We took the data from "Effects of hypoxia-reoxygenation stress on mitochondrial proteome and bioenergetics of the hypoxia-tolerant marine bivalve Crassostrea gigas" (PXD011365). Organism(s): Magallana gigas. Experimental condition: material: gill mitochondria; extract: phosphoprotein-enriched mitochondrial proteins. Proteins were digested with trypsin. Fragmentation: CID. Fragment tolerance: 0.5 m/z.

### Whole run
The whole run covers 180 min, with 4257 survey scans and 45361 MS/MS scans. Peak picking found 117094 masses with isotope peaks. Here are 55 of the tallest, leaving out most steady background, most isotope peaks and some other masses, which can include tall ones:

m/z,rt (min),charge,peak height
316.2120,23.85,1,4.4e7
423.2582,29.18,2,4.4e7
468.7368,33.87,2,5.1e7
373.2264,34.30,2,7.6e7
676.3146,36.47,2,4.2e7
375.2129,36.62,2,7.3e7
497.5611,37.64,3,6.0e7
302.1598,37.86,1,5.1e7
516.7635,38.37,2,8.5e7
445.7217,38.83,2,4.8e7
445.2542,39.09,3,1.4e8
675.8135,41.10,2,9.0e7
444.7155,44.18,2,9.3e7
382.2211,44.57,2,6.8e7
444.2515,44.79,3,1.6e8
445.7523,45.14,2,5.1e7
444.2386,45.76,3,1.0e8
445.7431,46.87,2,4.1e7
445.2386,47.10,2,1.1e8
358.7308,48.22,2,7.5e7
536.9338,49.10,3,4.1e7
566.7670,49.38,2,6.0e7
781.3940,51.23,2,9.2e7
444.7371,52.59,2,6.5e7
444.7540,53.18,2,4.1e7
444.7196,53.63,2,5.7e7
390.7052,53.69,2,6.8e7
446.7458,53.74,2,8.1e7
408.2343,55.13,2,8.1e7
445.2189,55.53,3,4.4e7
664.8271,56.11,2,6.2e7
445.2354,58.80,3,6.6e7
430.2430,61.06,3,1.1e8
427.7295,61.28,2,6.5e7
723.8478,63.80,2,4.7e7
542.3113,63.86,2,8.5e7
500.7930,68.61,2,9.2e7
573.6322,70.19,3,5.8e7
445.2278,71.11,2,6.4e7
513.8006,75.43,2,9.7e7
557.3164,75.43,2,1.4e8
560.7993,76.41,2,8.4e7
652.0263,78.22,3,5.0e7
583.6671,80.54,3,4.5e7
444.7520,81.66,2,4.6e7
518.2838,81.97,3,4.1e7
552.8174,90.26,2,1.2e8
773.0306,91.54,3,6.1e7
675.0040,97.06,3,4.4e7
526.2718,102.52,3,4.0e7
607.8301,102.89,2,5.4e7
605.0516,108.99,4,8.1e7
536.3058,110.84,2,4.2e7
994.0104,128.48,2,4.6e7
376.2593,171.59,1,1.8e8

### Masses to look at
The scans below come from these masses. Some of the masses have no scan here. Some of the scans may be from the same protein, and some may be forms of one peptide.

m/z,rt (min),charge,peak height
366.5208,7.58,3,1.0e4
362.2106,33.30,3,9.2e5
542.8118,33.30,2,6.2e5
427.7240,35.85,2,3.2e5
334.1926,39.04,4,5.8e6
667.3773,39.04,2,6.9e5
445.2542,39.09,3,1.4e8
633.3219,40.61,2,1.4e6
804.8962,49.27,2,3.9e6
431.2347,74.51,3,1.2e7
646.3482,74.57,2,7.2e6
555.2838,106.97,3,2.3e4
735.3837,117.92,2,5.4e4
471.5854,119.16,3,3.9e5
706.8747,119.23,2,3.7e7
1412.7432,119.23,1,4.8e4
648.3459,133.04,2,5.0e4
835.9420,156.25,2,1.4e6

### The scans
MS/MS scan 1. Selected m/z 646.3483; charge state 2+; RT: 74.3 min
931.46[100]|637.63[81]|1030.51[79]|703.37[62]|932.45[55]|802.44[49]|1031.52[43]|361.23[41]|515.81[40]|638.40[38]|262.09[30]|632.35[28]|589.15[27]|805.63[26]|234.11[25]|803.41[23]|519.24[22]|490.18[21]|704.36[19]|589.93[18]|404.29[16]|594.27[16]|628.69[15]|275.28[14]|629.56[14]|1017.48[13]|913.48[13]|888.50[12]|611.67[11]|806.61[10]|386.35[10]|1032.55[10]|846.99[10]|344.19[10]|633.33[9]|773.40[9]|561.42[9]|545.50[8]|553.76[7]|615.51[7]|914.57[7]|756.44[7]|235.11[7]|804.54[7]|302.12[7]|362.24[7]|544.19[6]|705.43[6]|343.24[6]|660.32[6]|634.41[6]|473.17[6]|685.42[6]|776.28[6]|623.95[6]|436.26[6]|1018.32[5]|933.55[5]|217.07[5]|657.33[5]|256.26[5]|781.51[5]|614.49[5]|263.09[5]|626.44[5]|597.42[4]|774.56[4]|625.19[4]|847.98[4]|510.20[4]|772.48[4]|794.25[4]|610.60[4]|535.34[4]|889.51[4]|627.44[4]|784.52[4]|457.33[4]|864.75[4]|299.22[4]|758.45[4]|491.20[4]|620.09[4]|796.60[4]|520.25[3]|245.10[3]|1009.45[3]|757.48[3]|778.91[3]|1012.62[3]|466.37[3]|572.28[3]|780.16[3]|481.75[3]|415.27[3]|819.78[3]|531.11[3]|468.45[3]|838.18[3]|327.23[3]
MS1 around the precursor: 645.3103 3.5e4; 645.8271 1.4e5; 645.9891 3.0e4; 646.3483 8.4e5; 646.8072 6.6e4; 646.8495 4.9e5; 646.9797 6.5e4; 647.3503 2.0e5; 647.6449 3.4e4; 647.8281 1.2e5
ID: NFVEVALDEKK 99%
Source protein: Protein disulfide-isomerase (CGI_10026048, K1Q6X5, Magallana gigas)
Assignments:
m/z 931.46: y8
m/z 637.63: prec-H2O 2+
m/z 1030.51: y9
m/z 703.37: y6
m/z 932.45: y8 isotope
m/z 802.44: y7
m/z 1031.52: y9 isotope
m/z 361.23: b3
m/z 515.81: y9 2+
m/z 262.09: b2
m/z 632.35: y5
m/z 589.15: b5 or y10 2+
m/z 234.11: a2
m/z 803.41: y7 isotope
m/z 519.24: y4
m/z 490.18: b4
m/z 704.36: y6 isotope
m/z 404.29: y3
m/z 275.28: y2
m/z 1017.48: b9
m/z 913.48: y8-H2O
m/z 888.50: b8
m/z 344.19: b3-NH3
m/z 633.33: y5 isotope
m/z 773.40: b7
m/z 914.57: y8-H2O isotope
m/z 756.44: b7-NH3
m/z 362.24: b3 isotope
m/z 660.32: b6
m/z 473.17: b4-NH3
m/z 685.42: y6-H2O
m/z 1018.32: b9 isotope
m/z 774.56: b7 isotope
m/z 889.51: b8 isotope
m/z 784.52: y7-H2O
m/z 491.20: b4 isotope
m/z 520.25: y4 isotope
m/z 245.10: b2-NH3
m/z 757.48: b7-NH3 isotope
m/z 1012.62: y9-H2O
m/z 572.28: b5-NH3

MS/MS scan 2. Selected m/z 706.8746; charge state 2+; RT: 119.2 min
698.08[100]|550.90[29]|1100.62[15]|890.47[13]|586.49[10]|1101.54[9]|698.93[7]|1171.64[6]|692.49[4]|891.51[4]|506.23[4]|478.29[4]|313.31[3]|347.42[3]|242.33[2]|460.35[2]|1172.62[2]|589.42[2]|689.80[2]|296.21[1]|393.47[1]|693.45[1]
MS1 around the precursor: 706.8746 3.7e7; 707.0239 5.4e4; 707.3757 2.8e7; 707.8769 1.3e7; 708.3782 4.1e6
ID: QLAPIWDELAEK 99%
Source protein: Protein disulfide-isomerase (CGI_10026048, K1Q6X5, Magallana gigas)
Assignments:
m/z 698.08: prec-H2O 2+
m/z 550.90: y9 2+
m/z 1100.62: y9
m/z 890.47: y7
m/z 586.49: y10 2+
m/z 1101.54: y9 isotope
m/z 1171.64: y10
m/z 692.49: b6-NH3
m/z 891.51: y7 isotope
m/z 506.23: b5-NH3
m/z 313.31: b3
m/z 347.42: y3
m/z 242.33: b2
m/z 460.35: y4
m/z 1172.62: y10 isotope
m/z 589.42: y5
m/z 296.21: b3-NH3
m/z 693.45: b6-NH3 isotope

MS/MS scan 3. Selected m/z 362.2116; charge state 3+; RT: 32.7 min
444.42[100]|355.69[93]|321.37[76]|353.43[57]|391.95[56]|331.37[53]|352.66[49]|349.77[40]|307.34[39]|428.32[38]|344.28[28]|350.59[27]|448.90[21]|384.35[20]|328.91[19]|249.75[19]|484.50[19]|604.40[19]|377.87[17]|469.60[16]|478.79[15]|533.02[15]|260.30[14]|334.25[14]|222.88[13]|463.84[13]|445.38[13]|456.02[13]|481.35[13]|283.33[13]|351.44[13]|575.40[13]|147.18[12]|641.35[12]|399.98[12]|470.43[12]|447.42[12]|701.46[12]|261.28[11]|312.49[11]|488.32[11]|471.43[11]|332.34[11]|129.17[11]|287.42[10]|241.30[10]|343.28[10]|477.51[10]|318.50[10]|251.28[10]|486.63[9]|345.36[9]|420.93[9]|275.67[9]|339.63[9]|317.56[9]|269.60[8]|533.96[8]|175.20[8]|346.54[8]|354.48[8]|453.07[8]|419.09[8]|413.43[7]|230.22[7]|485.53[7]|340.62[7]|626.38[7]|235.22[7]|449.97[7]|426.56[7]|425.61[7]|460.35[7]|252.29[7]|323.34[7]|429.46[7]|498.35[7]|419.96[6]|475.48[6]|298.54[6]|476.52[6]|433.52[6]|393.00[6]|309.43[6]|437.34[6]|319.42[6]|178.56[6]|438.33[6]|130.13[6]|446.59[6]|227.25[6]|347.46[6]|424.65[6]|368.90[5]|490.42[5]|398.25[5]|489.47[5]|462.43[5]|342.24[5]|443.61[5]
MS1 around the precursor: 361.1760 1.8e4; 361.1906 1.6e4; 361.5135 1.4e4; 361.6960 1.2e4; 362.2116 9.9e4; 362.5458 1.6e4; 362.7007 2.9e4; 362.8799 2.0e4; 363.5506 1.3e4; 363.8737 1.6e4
ID: KTGPPC[Carbamidomethyl]IALK 99%
Source protein: Protein disulfide-isomerase (CGI_10026048, K1Q6X5, Magallana gigas)
Assignments:
m/z 444.42: y4
m/z 321.37: b6 2+
m/z 331.37: y3
m/z 428.32: y8 2+
m/z 384.35: b4
m/z 604.40: y5
m/z 377.87: b7 2+
m/z 478.79: y9 2+
m/z 260.30: y2
m/z 445.38: y4 isotope
m/z 481.35: b5
m/z 147.18: y1
m/z 641.35: b6
m/z 399.98: y7 2+
m/z 701.46: y6
m/z 129.17: y1-H2O
m/z 241.30: b5 2+
m/z 230.22: b2

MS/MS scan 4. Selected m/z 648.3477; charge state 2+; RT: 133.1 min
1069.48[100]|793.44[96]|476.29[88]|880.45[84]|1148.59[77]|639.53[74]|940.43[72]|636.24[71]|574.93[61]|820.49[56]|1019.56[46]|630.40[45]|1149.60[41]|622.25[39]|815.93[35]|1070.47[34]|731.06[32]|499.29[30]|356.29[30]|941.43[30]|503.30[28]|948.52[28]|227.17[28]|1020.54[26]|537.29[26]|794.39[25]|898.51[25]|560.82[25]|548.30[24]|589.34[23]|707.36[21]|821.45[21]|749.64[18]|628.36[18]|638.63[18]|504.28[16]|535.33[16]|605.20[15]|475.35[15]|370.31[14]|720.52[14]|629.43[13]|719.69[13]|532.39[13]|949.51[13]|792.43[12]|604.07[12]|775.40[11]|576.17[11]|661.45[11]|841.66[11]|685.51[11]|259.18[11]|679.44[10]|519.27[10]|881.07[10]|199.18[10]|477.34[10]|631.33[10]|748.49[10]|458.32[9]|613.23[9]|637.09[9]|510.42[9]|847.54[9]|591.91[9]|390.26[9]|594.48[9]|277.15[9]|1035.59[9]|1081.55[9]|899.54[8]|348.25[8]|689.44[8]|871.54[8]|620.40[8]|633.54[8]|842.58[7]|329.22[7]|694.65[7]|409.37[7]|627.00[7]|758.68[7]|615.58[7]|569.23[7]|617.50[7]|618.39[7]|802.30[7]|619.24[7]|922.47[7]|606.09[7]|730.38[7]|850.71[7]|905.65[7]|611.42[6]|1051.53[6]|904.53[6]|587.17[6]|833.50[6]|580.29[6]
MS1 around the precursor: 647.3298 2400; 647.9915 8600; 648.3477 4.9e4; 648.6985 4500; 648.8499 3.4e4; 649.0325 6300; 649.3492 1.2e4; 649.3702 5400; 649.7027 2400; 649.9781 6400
ID: ILEFFGLKAEE 99%
Source protein: Protein disulfide-isomerase (CGI_10026048, K1Q6X5, Magallana gigas)
Assignments:
m/z 1069.48: y9
m/z 793.44: y7
m/z 476.29: y4
m/z 1148.59: b10
m/z 639.53: prec-H2O 2+
m/z 940.43: y8
m/z 574.93: b10 2+
m/z 820.49: b7
m/z 1019.56: b9
m/z 1149.60: b10 isotope
m/z 1070.47: y9 isotope
m/z 356.29: b3
m/z 941.43: y8 isotope
m/z 503.30: b4
m/z 948.52: b8
m/z 227.17: b2
m/z 1020.54: b9 isotope
m/z 794.39: y7 isotope
m/z 589.34: y5
m/z 707.36: b6
m/z 821.45: b7 isotope
m/z 628.36: y6-H2O
m/z 535.33: y9 2+
m/z 949.51: b8 isotope
m/z 792.43: a7
m/z 775.40: y7-H2O
m/z 199.18: a2
m/z 477.34: y4 isotope
m/z 591.91: y10 2+
m/z 277.15: y2
m/z 348.25: y3
m/z 689.44: b6-H2O
m/z 922.47: y8-H2O
m/z 1051.53: y9-H2O

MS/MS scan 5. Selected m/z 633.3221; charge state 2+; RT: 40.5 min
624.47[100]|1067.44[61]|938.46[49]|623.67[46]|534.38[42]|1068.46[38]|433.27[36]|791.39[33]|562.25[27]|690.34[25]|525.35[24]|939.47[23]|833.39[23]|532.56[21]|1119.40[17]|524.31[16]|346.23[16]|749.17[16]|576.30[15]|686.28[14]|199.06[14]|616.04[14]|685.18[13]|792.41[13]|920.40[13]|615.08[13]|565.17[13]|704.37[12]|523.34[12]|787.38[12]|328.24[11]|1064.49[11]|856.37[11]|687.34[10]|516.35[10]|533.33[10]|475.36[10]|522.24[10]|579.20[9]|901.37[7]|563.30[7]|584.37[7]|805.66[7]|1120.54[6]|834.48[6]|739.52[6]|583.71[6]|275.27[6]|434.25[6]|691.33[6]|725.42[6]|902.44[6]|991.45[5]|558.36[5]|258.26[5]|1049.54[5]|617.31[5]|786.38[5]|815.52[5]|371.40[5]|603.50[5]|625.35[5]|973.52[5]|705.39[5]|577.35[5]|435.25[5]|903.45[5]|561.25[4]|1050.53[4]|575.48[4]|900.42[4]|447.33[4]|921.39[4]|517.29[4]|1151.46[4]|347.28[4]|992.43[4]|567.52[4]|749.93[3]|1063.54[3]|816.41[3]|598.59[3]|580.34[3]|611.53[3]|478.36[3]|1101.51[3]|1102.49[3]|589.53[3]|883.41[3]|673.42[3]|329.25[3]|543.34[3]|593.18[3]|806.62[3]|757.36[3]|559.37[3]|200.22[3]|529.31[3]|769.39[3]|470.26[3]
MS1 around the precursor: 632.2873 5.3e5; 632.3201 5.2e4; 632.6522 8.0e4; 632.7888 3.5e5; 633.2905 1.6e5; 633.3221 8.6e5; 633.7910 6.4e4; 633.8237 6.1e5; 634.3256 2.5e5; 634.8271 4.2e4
ID: VVEFTQESAQK 99%
Source protein: Protein disulfide-isomerase (CGI_10026048, K1Q6X5, Magallana gigas)
Assignments:
m/z 624.47: prec-H2O 2+
m/z 1067.44: y9
m/z 938.46: y8
m/z 534.38: y9 2+
m/z 1068.46: y9 isotope
m/z 433.27: y4
m/z 791.39: y7
m/z 562.25: y5
m/z 690.34: y6
m/z 525.35: y9-H2O 2+
m/z 939.47: y8 isotope
m/z 833.39: b7
m/z 1119.40: b10
m/z 346.23: y3
m/z 576.30: b5
m/z 686.28: b6-H2O
m/z 199.06: b2
m/z 792.41: y7 isotope
m/z 920.40: b8
m/z 704.37: b6
m/z 328.24: b3
m/z 475.36: b4
m/z 563.30: y5 isotope
m/z 1120.54: b10 isotope
m/z 834.48: b7 isotope
m/z 275.27: y2
m/z 434.25: y4 isotope
m/z 691.33: y6 isotope
m/z 991.45: b9
m/z 558.36: b5-H2O
m/z 1049.54: y9-H2O
m/z 973.52: b9-H2O
m/z 705.39: b6 isotope
m/z 577.35: b5 isotope
m/z 447.33: a4
m/z 992.43: b9 isotope
m/z 1101.51: b10-H2O

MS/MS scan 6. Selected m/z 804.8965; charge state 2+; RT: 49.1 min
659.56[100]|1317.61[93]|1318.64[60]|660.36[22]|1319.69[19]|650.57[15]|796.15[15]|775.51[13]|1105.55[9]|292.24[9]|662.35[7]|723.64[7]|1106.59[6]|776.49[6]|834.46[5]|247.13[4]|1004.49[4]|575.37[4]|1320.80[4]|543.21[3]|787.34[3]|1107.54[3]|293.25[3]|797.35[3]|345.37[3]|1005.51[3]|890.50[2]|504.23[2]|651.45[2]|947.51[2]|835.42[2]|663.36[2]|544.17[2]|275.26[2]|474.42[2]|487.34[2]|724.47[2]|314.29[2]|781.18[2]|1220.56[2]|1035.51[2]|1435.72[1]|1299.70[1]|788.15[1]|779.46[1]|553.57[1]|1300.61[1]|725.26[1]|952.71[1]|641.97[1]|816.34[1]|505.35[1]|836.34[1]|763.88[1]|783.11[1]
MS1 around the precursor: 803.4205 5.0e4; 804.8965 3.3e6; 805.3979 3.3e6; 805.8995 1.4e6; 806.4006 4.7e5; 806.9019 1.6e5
ID: YKPDTNDLSTEAVR 99%
Source protein: Protein disulfide-isomerase (CGI_10026048, K1Q6X5, Magallana gigas)
Assignments:
m/z 659.56: y12 2+
m/z 1317.61: y12
m/z 1318.64: y12 isotope
m/z 650.57: y12-H2O 2+
m/z 796.15: prec-H2O 2+
m/z 775.51: y7
m/z 1105.55: y10
m/z 292.24: b2
m/z 662.35: y6
m/z 723.64: y13 2+
m/z 1106.59: y10 isotope
m/z 776.49: y7 isotope
m/z 834.46: b7
m/z 1004.49: y9
m/z 575.37: y5
m/z 345.37: y3
m/z 1005.51: y9 isotope
m/z 890.50: y8
m/z 504.23: b4
m/z 947.51: b8
m/z 835.42: b7 isotope
m/z 663.36: y6 isotope
m/z 505.35: b4 isotope

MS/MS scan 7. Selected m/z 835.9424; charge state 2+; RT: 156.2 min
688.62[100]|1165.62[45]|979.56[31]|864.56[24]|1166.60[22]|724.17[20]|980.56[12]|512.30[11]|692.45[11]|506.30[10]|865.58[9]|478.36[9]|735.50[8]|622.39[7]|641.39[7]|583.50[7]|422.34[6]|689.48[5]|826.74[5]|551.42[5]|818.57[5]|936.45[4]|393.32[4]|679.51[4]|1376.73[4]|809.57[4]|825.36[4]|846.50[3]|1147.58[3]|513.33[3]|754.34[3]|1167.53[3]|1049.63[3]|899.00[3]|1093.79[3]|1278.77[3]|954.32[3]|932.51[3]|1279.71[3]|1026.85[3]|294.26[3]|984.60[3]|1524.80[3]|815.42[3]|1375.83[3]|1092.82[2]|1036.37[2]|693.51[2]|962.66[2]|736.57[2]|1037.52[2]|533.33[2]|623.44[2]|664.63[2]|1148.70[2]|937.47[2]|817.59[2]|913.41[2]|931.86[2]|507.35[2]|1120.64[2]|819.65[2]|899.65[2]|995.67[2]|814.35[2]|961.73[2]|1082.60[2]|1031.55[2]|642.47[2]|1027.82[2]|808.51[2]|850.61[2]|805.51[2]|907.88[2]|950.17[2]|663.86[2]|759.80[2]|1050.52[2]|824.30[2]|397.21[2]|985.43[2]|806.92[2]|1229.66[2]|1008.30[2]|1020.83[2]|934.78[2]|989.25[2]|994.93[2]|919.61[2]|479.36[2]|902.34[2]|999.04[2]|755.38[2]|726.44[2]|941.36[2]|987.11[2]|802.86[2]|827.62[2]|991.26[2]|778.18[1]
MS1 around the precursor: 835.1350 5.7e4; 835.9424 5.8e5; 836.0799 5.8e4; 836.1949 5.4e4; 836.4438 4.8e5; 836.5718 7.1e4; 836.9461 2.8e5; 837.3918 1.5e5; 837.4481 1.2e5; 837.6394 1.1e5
ID: [Gln->pyro-Glu]-QLAPIWDELAEKFK 99%
Source protein: Protein disulfide-isomerase (CGI_10026048, K1Q6X5, Magallana gigas)
Assignments:
m/z 688.62: y11 2+
m/z 1165.62: y9
m/z 979.56: y8
m/z 864.56: y7
m/z 1166.60: y9 isotope
m/z 724.17: y12 2+
m/z 980.56: y8 isotope
m/z 692.45: b6
m/z 506.30: b5
m/z 865.58: y7 isotope
m/z 478.36: a5
m/z 735.50: y6
m/z 622.39: y5
m/z 583.50: y9 2+
m/z 422.34: y3
m/z 551.42: y4
m/z 936.45: b8
m/z 393.32: b4
m/z 846.50: y7-H2O
m/z 1147.58: y9-H2O
m/z 1049.63: b9
m/z 1278.77: y10
m/z 1279.71: y10 isotope
m/z 294.26: y2
m/z 1524.80: b13
m/z 1375.83: y11
m/z 693.51: b6 isotope
m/z 736.57: y6 isotope
m/z 533.33: y4-H2O
m/z 623.44: y5 isotope
m/z 937.47: b8 isotope
m/z 507.35: b5 isotope
m/z 1120.64: b10
m/z 1050.52: b9 isotope

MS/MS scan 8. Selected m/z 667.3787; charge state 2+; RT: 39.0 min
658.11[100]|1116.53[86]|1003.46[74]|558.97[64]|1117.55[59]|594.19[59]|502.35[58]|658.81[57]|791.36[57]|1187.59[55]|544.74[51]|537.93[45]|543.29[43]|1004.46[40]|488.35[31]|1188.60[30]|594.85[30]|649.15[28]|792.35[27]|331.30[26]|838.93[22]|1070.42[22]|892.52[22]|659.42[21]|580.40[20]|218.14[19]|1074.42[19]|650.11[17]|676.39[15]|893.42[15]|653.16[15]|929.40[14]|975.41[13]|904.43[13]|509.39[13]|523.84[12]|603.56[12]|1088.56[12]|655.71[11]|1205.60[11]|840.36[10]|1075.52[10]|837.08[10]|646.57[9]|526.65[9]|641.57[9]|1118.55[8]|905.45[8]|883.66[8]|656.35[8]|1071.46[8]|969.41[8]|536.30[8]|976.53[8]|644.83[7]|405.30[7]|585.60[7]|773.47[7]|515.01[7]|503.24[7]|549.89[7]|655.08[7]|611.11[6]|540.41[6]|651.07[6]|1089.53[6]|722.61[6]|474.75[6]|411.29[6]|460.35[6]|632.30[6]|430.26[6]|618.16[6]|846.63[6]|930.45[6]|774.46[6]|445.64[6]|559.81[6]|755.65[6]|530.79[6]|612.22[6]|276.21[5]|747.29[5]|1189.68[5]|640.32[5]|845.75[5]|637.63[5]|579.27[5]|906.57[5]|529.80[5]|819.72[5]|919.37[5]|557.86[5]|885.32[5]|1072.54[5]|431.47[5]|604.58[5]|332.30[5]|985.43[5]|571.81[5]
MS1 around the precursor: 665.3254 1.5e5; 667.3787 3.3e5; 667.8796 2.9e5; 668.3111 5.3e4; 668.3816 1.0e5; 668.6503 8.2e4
ID: FKERDDLVIAK 98%
Source protein: Protein disulfide-isomerase (CGI_10026048, K1Q6X5, Magallana gigas)
Assignments:
m/z 658.11: prec-H2O 2+
m/z 1116.53: b9
m/z 1003.46: b8
m/z 558.97: b9 2+
m/z 1117.55: b9 isotope
m/z 594.19: y10 2+ or b10 2+
m/z 502.35: b8 2+
m/z 791.36: b6
m/z 1187.59: b10
m/z 543.29: y5
m/z 1004.46: b8 isotope
m/z 1188.60: b10 isotope
m/z 792.35: b6 isotope
m/z 331.30: y3
m/z 218.14: y2
m/z 676.39: b5
m/z 929.40: y8
m/z 904.43: b7
m/z 1088.56: a9
m/z 905.45: b7 isotope
m/z 405.30: b3
m/z 773.47: y7
m/z 430.26: y4
m/z 930.45: y8 isotope
m/z 276.21: b2
m/z 640.32: y6-H2O
m/z 529.80: y9 2+
m/z 985.43: b8-H2O

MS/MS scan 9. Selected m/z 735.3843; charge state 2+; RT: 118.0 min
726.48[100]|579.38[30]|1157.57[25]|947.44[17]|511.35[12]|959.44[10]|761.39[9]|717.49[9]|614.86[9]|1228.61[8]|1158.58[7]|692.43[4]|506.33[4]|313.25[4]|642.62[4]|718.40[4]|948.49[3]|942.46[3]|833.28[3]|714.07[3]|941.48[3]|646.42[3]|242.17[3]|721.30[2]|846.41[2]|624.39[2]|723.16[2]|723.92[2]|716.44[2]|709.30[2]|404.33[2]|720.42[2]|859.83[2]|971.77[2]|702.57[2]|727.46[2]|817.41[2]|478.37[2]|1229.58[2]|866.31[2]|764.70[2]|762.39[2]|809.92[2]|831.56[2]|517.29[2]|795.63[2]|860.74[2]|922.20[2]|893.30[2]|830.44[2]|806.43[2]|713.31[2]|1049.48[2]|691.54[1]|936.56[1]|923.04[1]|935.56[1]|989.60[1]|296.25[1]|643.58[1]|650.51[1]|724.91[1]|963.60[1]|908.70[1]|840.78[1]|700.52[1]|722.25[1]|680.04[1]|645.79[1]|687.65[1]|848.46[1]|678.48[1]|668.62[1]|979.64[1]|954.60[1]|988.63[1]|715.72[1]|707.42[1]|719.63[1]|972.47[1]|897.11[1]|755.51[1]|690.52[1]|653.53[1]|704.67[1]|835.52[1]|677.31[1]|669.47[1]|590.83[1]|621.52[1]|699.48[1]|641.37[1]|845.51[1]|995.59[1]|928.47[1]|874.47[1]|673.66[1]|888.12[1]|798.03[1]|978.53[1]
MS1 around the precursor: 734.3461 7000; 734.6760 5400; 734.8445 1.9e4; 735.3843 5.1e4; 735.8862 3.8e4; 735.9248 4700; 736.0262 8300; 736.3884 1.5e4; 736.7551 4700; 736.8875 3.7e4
Compared with scan 2, the neutral mass is about 57.02 Da heavier. Recurring here: scan 2's b2 and b3. Shifted by that mass, divided by the ion's charge: that scan's y3 to 404.33, y5 to 646.42, y7 to 947.44, y9 to 1157.57, y9 2+ to 579.38.
ID: QLAPIWDELAE[Carbamidomethyl]K 70%
Source protein: Protein disulfide-isomerase (CGI_10026048, K1Q6X5, Magallana gigas), if the peptide is right
Assignments:
m/z 726.48: prec-H2O 2+
m/z 579.38: y9 2+
m/z 1157.57: y9
m/z 947.44: y7
m/z 761.39: y6
m/z 614.86: y10 2+
m/z 1228.61: y10
m/z 1158.58: y9 isotope
m/z 692.43: b6-NH3
m/z 506.33: b5-NH3
m/z 313.25: b3
m/z 948.49: y7 isotope
m/z 646.42: y5
m/z 242.17: b2
m/z 709.30: b6
m/z 404.33: y3
m/z 1229.58: y10 isotope
m/z 762.39: y6 isotope

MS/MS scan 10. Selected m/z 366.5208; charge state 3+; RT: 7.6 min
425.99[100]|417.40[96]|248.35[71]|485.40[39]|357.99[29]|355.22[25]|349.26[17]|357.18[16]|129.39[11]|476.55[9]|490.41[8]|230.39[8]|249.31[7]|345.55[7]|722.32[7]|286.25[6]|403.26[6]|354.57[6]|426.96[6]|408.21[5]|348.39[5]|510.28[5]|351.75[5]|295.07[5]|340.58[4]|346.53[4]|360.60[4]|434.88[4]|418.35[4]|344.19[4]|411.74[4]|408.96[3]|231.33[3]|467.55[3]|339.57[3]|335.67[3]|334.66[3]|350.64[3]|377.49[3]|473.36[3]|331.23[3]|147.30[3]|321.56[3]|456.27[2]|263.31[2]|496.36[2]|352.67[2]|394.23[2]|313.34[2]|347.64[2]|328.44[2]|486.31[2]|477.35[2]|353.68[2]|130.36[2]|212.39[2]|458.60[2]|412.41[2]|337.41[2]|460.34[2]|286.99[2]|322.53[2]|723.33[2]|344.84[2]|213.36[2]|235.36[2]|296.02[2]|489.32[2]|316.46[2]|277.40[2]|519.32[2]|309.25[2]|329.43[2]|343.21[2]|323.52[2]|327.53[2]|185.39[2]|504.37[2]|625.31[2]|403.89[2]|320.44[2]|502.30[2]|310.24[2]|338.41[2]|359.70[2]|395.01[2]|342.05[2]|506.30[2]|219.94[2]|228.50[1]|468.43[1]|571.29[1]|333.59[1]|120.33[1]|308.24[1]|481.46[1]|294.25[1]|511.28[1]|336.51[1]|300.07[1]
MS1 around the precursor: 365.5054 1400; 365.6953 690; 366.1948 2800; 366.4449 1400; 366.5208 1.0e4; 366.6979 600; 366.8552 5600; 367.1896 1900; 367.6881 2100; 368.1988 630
ID: KTDKDFDTK 99%
Source protein: Protein disulfide-isomerase (CGI_10026048, K1Q6X5, Magallana gigas)
Assignments:
m/z 425.99: b7 2+
m/z 248.35: y2
m/z 485.40: y8 2+
m/z 129.39: y1-H2O
m/z 476.55: b8 2+ or y8-H2O 2+
m/z 473.36: b4
m/z 147.30: y1

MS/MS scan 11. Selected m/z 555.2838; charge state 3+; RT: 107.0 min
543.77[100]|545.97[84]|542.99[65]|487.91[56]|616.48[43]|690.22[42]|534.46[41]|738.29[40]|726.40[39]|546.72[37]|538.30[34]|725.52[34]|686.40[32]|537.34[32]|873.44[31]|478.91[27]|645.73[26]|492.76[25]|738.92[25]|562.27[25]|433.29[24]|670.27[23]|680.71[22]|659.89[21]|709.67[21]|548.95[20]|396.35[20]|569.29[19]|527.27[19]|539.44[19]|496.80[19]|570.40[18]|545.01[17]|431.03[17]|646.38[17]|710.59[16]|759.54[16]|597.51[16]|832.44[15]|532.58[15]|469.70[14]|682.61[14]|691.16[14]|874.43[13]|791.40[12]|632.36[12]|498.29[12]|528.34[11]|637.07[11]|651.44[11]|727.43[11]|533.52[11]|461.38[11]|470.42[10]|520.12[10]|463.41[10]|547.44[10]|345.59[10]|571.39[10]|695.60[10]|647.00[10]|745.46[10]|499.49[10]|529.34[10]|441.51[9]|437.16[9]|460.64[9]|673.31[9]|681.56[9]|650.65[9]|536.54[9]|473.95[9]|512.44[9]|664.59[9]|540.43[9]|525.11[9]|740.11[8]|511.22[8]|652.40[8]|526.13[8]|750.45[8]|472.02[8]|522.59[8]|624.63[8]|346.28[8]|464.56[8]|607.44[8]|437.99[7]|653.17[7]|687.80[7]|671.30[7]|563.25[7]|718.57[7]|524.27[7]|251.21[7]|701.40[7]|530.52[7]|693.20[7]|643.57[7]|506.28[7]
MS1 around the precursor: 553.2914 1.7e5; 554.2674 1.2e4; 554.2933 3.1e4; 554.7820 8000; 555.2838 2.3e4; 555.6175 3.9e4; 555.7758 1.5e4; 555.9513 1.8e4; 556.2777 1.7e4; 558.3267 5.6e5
Against scan 5, this peptide measures about 398.20 Da heavier. The peaks in common include scan 5's y3, y4, y5, y6, y7 and y9 2+. Shifted by that mass: scan 5's b3 to 726.40 (b6 here), b4 to 873.44 (b7 here).
ID: LPM[Carbamidomethyl]VVEFTQESAQK 55% / LPMVVE[Carbamidomethyl]FTQESAQK 15%
These differ only in where the modification sits.
Source protein: Protein disulfide-isomerase (CGI_10026048, K1Q6X5, Magallana gigas), if the peptide is right
Assignments for the first candidate:
m/z 542.99: b9-H2O 2+
m/z 487.91: b8 2+
m/z 616.48: b10 2+
m/z 690.22: y6
m/z 534.46: y9 2+
m/z 726.40: b6
m/z 686.40: b12-H2O 2+
m/z 873.44: b7
m/z 562.27: y5
m/z 433.29: y4
m/z 659.89: b11 2+
m/z 396.35: y7 2+
m/z 759.54: b13 2+
m/z 469.70: y8 2+
m/z 691.16: y6 isotope
m/z 874.43: b7 isotope
m/z 791.40: y7
m/z 498.29: b4
m/z 673.31: y6-NH3
m/z 346.28: y3
m/z 607.44: b10-H2O 2+
m/z 563.25: y5 isotope

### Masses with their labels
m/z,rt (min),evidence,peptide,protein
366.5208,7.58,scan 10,KTDKDFDTK,Protein disulfide-isomerase (K1Q6X5)
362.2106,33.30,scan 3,KTGPPC[Carbamidomethyl]IALK,Protein disulfide-isomerase (K1Q6X5)
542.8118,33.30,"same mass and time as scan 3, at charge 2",KTGPPC[Carbamidomethyl]IALK,Protein disulfide-isomerase (K1Q6X5)
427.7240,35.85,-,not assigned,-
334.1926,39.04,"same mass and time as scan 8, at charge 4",FKERDDLVIAK,Protein disulfide-isomerase (K1Q6X5)
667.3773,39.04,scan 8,FKERDDLVIAK,Protein disulfide-isomerase (K1Q6X5)
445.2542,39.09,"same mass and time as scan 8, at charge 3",FKERDDLVIAK,Protein disulfide-isomerase (K1Q6X5)
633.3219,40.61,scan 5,VVEFTQESAQK,Protein disulfide-isomerase (K1Q6X5)
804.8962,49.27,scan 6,YKPDTNDLSTEAVR,Protein disulfide-isomerase (K1Q6X5)
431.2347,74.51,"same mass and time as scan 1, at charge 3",NFVEVALDEKK,Protein disulfide-isomerase (K1Q6X5)
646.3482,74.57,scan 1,NFVEVALDEKK,Protein disulfide-isomerase (K1Q6X5)
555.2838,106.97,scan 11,LPM[Carbamidomethyl]VVEFTQESAQK (uncertain),"Protein disulfide-isomerase (K1Q6X5), if the peptide is right"
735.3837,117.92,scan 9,QLAPIWDELAE[Carbamidomethyl]K (uncertain),"Protein disulfide-isomerase (K1Q6X5), if the peptide is right"
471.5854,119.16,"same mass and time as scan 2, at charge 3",QLAPIWDELAEK,Protein disulfide-isomerase (K1Q6X5)
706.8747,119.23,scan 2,QLAPIWDELAEK,Protein disulfide-isomerase (K1Q6X5)
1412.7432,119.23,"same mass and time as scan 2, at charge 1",QLAPIWDELAEK,Protein disulfide-isomerase (K1Q6X5)
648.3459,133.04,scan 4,ILEFFGLKAEE,Protein disulfide-isomerase (K1Q6X5)
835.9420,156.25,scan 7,[Gln->pyro-Glu]-QLAPIWDELAEKFK,Protein disulfide-isomerase (K1Q6X5)

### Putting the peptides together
- Scans 1, 2, 3, 4, 5, 6, 7, 8 and 10: 9 peptides of Protein disulfide-isomerase (CGI_10026048, K1Q6X5, Magallana gigas). These scans cover residues 127-136, 232-242, 258-266, 296-306, 322-335, 371-381 and 397-419 of its 495 residues. Scans 9 and 11 may belong here too.